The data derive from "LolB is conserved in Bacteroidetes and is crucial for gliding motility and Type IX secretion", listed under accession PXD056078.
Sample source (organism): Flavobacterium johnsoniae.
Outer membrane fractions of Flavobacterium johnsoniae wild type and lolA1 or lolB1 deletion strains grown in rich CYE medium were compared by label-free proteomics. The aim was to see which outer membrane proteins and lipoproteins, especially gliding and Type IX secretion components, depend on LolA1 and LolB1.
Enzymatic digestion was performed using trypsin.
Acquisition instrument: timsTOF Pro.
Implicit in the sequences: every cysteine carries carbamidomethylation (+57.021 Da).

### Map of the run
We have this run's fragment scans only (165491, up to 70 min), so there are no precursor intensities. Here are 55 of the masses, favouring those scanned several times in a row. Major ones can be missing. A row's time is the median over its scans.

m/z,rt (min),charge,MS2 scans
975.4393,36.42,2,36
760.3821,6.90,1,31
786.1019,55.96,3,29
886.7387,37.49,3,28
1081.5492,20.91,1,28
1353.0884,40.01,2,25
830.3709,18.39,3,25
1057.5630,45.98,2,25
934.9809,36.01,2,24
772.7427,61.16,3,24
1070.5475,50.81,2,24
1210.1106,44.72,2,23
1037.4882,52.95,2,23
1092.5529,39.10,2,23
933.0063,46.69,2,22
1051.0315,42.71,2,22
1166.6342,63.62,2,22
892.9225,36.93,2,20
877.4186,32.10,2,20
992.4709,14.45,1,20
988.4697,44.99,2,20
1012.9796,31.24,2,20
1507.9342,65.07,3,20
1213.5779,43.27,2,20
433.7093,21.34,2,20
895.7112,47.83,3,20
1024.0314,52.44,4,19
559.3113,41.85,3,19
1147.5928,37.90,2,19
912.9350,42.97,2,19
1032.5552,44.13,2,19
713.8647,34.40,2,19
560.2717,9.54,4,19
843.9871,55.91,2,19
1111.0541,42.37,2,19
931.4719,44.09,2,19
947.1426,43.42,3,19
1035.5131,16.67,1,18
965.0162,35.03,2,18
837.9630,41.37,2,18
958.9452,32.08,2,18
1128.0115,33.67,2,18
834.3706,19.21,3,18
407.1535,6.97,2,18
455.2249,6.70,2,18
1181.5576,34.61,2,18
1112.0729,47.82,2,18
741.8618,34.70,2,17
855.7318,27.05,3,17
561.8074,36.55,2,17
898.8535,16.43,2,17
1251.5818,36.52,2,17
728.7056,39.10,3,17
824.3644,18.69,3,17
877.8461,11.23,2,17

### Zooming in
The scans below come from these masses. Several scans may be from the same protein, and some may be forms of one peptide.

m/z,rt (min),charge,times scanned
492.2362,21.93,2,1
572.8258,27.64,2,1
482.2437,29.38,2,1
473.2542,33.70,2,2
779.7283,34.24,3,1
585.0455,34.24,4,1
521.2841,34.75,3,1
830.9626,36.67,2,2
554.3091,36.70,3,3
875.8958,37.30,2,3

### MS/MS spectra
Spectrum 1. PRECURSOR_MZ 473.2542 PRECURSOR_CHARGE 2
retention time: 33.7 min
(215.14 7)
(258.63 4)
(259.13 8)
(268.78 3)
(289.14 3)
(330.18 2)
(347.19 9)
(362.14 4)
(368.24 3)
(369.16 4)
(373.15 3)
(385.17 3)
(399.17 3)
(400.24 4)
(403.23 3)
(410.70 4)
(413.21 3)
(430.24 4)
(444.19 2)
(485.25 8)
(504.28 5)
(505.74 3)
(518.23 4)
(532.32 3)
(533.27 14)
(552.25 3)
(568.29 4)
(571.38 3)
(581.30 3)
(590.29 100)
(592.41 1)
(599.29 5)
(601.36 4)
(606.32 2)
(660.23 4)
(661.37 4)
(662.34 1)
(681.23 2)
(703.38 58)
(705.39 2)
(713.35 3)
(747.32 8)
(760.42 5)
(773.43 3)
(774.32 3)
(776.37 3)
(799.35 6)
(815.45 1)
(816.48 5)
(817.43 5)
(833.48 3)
What each peak is:
590.29: y5
703.38: y6
533.27: y4
347.19: y3
215.14: a2
258.63: y4-17^2
373.15: int GWE
581.30: b5-18
444.19: int GWEA
ID: ELLGWEAK
Match confidence: near certain, 98%
Other possibilities: n/a
Protein: UDP-glucuronate decarboxylase (Fjoh_1037, A5FL45)

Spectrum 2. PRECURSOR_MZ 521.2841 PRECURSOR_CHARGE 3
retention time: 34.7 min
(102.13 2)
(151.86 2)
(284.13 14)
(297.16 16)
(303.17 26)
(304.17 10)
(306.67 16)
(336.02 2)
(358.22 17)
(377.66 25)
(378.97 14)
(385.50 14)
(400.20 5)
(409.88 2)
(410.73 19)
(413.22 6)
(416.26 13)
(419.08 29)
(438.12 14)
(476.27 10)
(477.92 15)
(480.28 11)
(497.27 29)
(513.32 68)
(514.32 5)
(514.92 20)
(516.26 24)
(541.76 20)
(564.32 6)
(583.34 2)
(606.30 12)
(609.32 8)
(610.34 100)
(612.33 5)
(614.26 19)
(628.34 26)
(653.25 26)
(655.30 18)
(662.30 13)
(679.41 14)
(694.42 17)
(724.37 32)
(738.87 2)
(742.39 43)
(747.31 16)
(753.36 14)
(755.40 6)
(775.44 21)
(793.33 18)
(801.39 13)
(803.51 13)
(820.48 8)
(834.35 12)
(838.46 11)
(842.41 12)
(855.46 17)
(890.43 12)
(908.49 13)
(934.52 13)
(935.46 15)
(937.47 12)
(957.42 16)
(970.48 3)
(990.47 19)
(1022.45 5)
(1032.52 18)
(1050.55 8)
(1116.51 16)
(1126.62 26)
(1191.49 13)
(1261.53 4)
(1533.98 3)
What each peak is:
610.34: b5
513.32: y4
742.39: y6
724.37: y6-18
628.34: y5
303.17: y2
516.26: b9-18^2
1032.52: b9-17
855.46: y7
416.26: y3
934.52: b8
838.46: y7-17
820.48: b7
400.20: b3
ID: VYHPLPINDPLQR
Match confidence: near certain, 99%
Other possibilities: n/a
Protein: UDP-glucuronate decarboxylase (Fjoh_1037, A5FL45)

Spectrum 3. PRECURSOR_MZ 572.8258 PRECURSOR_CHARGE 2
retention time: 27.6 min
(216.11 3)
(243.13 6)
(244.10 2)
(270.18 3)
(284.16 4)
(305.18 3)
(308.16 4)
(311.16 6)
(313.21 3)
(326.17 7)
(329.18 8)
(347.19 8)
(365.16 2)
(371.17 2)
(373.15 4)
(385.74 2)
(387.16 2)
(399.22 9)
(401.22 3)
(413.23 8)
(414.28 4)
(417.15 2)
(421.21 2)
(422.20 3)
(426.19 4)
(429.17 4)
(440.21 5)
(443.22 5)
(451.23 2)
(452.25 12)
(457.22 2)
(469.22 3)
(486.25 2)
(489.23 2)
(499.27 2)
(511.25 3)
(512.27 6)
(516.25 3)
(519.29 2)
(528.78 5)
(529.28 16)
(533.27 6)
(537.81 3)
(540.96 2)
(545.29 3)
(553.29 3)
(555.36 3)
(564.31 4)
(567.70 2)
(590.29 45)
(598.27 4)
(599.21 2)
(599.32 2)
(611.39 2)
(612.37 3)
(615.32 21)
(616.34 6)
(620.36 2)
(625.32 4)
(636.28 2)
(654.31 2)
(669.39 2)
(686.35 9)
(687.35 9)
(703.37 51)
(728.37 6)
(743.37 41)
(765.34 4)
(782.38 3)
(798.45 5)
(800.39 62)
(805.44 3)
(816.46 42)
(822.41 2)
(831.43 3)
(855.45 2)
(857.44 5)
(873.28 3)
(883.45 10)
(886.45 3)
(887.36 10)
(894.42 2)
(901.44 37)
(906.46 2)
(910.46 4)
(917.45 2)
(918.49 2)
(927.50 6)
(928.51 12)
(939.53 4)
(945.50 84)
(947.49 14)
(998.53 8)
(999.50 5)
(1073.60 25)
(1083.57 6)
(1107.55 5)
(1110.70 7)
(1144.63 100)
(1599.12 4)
Compared with scan 1, this peptide measures about 199.14 Da heavier. The peaks in common include scan 1's y3, y4, y5 and y6.
What each peak is:
1144.63: precursor
945.50: y8
703.37: y6
590.29: y5
816.46: y7
1073.60: y9
686.35: y6-17
998.53: b9
347.19: y3
329.18: b3
533.27: y4
927.50: b8
528.78: y9-17^2
798.45: b7
910.46: b8-17
564.31: precursor-17^2
516.25: y4-17
555.36: b5
612.37: b6
387.16: int WEA
ID: AKELLGWEAK
Match confidence: near certain, 99%
Other possibilities: n/a
Protein: UDP-glucuronate decarboxylase (Fjoh_1037, A5FL45)

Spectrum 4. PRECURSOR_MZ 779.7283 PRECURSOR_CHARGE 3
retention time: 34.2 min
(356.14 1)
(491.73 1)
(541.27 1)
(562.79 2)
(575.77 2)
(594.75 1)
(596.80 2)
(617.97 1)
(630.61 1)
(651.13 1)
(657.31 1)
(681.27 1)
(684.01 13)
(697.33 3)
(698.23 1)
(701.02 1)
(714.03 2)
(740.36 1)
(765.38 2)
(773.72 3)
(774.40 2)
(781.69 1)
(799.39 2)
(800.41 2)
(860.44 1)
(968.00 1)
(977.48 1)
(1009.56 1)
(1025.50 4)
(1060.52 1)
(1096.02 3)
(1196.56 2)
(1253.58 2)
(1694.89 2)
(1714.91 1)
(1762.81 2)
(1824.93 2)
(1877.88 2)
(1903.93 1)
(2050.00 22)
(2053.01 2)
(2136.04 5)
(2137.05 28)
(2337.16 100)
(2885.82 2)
What each peak is:
2337.16: precursor
2137.05: y18
2050.00: y17
684.01: y17^3
1025.50: y17^2
1096.02: b19^2
773.72: precursor-18^3
1694.89: y14
562.79: y9^2
1196.56: b11-17
1060.52: y18-17^2
ID: SLSPEELAKEEHKDFSSYIK
Match confidence: very likely, 90%
Other possibilities: n/a
Protein: UDP-glucuronate decarboxylase (Fjoh_1037, A5FL45)

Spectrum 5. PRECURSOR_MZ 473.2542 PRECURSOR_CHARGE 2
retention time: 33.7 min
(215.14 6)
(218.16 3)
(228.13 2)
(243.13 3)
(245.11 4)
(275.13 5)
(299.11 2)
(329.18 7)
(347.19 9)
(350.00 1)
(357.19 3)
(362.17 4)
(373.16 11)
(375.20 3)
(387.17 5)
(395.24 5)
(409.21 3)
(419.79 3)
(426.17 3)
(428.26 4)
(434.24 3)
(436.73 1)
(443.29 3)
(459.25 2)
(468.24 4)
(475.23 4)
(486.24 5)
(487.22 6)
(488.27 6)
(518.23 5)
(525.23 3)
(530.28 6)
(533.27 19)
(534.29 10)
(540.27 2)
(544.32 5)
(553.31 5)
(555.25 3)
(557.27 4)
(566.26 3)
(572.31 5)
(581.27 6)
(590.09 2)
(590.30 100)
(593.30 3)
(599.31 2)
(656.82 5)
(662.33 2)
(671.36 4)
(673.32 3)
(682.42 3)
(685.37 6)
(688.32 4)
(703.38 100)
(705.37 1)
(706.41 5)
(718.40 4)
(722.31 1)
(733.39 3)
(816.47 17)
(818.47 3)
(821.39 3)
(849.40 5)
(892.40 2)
Same precursor as scan 1 and at about the same time. The peaks in common include that scan's y3, y4, y5 and y6.
What each peak is:
703.38: y6
590.30: y5
533.27: y4
816.47: y7
347.19: y3
329.18: y3-18
215.14: a2
685.37: y6-18
395.24: b4-18
357.19: int LGW
243.13: b2
599.31: b5
ID: ELLGWEAK
Match confidence: near certain, 99%
Other possibilities: n/a
Protein: UDP-glucuronate decarboxylase (Fjoh_1037, A5FL45)

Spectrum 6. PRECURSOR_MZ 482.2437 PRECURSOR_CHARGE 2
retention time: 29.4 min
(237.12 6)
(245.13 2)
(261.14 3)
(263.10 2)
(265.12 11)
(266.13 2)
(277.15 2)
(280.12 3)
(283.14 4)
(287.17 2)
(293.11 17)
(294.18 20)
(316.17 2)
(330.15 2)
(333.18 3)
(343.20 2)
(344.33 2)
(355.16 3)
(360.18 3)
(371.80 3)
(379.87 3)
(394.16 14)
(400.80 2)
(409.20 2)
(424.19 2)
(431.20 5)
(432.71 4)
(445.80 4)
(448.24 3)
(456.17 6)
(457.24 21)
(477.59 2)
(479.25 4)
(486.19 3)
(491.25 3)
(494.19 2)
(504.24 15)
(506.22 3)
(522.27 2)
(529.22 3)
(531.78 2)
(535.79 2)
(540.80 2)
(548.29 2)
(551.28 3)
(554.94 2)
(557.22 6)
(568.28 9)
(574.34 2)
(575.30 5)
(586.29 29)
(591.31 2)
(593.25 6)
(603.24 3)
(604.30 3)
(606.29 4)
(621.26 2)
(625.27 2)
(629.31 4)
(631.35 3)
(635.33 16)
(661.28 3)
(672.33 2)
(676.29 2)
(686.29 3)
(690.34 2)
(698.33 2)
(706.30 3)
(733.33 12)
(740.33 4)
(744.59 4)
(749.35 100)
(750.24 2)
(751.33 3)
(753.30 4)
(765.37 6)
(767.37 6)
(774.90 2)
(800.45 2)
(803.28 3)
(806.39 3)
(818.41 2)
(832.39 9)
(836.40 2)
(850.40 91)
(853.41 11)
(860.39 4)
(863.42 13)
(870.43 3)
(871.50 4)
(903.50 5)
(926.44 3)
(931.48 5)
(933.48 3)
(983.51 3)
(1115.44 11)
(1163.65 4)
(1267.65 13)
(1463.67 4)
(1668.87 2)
What each peak is:
749.35: y5
850.40: y6
586.29: y4
457.24: y3
294.18: y2
293.11: int YE
394.16: int TYE
265.12: int TY
832.39: y6-18
568.28: y4-18
603.24: int YEYF
277.15: y2-17
ID: ITYEYFK
Match confidence: very likely, 95%
Other possibilities: n/a
Protein: UDP-glucuronate decarboxylase (Fjoh_1037, A5FL45)

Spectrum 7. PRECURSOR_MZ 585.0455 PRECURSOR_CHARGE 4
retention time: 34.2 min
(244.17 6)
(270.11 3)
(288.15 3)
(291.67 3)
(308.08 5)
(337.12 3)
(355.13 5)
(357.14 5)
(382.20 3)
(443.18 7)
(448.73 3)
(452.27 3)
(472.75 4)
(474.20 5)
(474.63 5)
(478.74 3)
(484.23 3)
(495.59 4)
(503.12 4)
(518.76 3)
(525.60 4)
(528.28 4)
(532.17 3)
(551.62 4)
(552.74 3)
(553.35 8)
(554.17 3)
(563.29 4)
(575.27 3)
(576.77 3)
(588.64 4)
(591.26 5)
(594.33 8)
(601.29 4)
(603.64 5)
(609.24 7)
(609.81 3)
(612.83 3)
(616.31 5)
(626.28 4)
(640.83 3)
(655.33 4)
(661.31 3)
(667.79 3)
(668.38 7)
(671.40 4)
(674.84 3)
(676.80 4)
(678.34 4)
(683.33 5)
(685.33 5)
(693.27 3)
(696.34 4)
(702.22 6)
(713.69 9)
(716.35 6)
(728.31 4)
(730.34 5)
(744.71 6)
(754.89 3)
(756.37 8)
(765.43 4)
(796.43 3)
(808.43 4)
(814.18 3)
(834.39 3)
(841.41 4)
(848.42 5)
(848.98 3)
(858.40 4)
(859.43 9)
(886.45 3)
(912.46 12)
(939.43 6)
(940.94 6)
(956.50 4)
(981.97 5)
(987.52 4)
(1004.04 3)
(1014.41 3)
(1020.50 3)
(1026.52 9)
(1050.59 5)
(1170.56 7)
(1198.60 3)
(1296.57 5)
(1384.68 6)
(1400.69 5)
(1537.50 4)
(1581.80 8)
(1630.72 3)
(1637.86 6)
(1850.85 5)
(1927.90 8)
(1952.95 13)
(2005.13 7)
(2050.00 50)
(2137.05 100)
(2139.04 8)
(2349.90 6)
What each peak is:
2137.05: y18
2050.00: y17
1952.95: y16
912.46: y15^2
859.43: y7
756.37: b7
1581.80: y13
683.33: y11-17^2
987.52: y8
563.29: y19^4
841.41: y7-18
288.15: b3
ID: SLSPEELAKEEHKDFSSYIK
Match confidence: very likely, 90%
Other possibilities: n/a
Protein: UDP-glucuronate decarboxylase (Fjoh_1037, A5FL45)

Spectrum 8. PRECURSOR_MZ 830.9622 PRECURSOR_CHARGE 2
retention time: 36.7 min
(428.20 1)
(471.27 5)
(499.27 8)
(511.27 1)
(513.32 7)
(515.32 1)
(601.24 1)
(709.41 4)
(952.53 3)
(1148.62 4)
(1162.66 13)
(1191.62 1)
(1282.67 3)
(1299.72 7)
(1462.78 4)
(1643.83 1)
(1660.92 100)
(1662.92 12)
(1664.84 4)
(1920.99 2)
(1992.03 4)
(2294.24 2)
Relative to scan 2, this peptide measures about 99.08 Da heavier. Shared peaks include scan 2's y4. Moved by the same mass: scan 2's b3 to 499.27 (b4 here), b5 to 709.41 (b6 here).
What each peak is:
1660.92: precursor
1162.66: y10
499.27: b4
513.32: y4
1299.72: y11
471.27: a4
1148.62: b10
709.41: b6
1462.78: y12
952.53: y8
1282.67: y11-17
511.27: int YHPL
ID: VVYHPLPINDPLQR
Match confidence: very likely, 90%
Other possibilities: n/a
Protein: UDP-glucuronate decarboxylase (Fjoh_1037, A5FL45)

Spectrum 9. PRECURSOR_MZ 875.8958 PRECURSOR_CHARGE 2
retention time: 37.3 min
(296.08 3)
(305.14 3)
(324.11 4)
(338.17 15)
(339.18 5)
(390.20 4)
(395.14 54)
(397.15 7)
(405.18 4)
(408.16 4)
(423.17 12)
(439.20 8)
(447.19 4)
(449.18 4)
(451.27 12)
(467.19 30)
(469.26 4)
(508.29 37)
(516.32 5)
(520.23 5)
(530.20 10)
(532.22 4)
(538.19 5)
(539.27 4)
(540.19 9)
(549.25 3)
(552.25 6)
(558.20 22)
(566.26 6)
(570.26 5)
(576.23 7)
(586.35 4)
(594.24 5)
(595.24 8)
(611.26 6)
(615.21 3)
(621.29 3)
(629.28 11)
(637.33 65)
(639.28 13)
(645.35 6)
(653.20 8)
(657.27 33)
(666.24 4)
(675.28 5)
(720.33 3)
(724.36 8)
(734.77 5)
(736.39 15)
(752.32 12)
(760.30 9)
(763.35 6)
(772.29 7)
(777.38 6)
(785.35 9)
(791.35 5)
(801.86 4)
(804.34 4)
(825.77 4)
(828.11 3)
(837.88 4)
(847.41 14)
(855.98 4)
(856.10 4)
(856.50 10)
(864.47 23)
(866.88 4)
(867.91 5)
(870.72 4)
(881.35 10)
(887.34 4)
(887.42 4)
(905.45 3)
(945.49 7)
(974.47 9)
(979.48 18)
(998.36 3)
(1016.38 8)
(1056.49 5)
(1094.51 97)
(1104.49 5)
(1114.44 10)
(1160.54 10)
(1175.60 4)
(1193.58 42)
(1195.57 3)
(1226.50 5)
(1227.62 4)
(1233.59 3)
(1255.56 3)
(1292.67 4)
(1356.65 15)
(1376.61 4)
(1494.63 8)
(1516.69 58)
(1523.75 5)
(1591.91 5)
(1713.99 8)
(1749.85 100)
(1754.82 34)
What each peak is:
1094.51: y9
637.33: y5
1516.69: y12
395.14: b3
1193.58: y10
508.29: y4
657.27: b5
864.47: y7
558.20: b4
979.48: y8
736.39: y6
1356.65: y11
423.17: int CYV
451.27: y3
629.28: a5
1114.44: b9
540.19: b4-18
772.29: b6
887.34: b7
866.88: precursor-18^2
998.36: b8-17
ID: SFCYVDDQVEGIYR
Match confidence: near certain, 99%
Other possibilities: n/a
Protein: UDP-glucuronate decarboxylase (Fjoh_1037, A5FL45)

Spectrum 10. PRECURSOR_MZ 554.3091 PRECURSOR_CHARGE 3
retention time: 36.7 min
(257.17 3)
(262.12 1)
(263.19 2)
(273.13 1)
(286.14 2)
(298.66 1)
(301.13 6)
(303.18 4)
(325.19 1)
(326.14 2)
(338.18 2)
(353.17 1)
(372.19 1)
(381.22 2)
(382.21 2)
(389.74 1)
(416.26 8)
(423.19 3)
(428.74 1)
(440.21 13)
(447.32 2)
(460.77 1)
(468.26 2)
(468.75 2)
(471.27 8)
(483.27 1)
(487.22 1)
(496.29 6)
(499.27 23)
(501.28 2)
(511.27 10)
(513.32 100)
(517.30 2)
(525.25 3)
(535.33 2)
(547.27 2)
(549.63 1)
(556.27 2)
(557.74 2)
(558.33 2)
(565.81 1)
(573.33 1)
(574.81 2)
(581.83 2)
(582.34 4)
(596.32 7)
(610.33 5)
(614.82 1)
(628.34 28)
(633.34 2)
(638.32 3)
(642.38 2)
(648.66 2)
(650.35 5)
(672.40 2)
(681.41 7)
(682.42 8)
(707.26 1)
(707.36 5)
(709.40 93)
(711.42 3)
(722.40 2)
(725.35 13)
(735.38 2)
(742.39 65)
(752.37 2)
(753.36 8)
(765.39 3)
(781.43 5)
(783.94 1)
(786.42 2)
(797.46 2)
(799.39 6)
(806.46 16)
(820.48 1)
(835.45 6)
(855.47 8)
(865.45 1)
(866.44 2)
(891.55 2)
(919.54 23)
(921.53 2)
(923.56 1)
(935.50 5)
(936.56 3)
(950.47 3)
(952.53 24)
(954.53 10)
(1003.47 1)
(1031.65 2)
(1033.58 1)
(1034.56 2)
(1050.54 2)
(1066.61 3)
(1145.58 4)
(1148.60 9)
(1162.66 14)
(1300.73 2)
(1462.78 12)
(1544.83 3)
The same neutral mass as scan 8, at another charge and at about the same time. Shared peaks include that scan's b4, b6, b10, y4, y8, y10 and y12.
What each peak is:
513.32: y4
709.40: b6
742.39: y6
628.34: y5
952.53: y8
919.54: b8
499.27: b4
806.46: b7
1162.66: y10
725.35: y6-17
1462.78: y12
511.27: int YHPL
1148.60: b10
855.47: y7
416.26: y3
471.27: a4
596.32: b5
681.41: a6
496.29: y4-17
301.13: int YH
610.33: y5-18
935.50: y8-17
650.35: int PLPIND
781.43: y13^2
303.18: y2
1544.83: y13-17
581.83: y10^2
891.55: a8
535.33: int PLPIN
735.38: b13-17^2
517.30: b9^2
574.81: b10^2
468.26: y8-17^2
573.33: y10-17^2
565.81: b10-18^2
298.66: b5^2
1033.58: b9
614.82: b11-17^2
ID: VVYHPLPINDPLQR
Match confidence: near certain, 99%
Other possibilities: n/a
Protein: UDP-glucuronate decarboxylase (Fjoh_1037, A5FL45)

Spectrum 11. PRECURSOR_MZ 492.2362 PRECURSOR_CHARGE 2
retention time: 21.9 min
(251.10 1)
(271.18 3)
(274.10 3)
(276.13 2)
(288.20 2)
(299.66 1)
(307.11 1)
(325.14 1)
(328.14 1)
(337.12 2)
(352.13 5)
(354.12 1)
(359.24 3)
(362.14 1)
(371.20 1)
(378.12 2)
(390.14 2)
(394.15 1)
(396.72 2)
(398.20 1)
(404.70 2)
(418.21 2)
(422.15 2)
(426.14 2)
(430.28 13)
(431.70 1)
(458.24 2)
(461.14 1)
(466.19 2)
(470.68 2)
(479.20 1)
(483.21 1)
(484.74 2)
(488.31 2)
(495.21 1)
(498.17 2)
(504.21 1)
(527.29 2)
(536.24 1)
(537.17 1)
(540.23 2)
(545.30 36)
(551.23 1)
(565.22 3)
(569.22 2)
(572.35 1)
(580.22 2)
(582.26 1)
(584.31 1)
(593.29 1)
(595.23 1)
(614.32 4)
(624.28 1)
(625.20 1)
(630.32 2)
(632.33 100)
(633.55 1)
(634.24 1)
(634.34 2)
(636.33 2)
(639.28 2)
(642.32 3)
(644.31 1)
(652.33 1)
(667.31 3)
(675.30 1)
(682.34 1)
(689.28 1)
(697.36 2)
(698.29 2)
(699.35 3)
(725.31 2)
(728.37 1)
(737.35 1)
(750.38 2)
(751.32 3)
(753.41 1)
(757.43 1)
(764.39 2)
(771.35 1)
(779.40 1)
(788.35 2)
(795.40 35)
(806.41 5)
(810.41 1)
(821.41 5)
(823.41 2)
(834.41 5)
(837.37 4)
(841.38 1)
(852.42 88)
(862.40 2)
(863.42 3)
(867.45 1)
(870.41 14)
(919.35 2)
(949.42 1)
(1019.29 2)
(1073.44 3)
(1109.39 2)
What each peak is: no ion series assigned
ID: no confident match

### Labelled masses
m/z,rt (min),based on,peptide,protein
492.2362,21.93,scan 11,unlabelled,-
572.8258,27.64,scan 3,AKELLGWEAK,UDP-glucuronate decarboxylase (A5FL45)
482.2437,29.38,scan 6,ITYEYFK,UDP-glucuronate decarboxylase (A5FL45)
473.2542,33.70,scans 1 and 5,ELLGWEAK,UDP-glucuronate decarboxylase (A5FL45)
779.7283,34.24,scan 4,SLSPEELAKEEHKDFSSYIK,UDP-glucuronate decarboxylase (A5FL45)
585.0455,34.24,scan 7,SLSPEELAKEEHKDFSSYIK,UDP-glucuronate decarboxylase (A5FL45)
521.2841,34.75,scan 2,VYHPLPINDPLQR,UDP-glucuronate decarboxylase (A5FL45)
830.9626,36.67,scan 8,VVYHPLPINDPLQR,UDP-glucuronate decarboxylase (A5FL45)
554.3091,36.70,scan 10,VVYHPLPINDPLQR,UDP-glucuronate decarboxylase (A5FL45)
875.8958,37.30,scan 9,SFCYVDDQVEGIYR,UDP-glucuronate decarboxylase (A5FL45)

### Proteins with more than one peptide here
- Scans 1, 2, 3, 4, 5, 6, 7, 8, 9 and 10: 7 peptides of UDP-glucuronate decarboxylase (Fjoh_1037, A5FL45). These scans cover residues 213-226, 263-276, 283-292 and 301-327 of its 327 residues.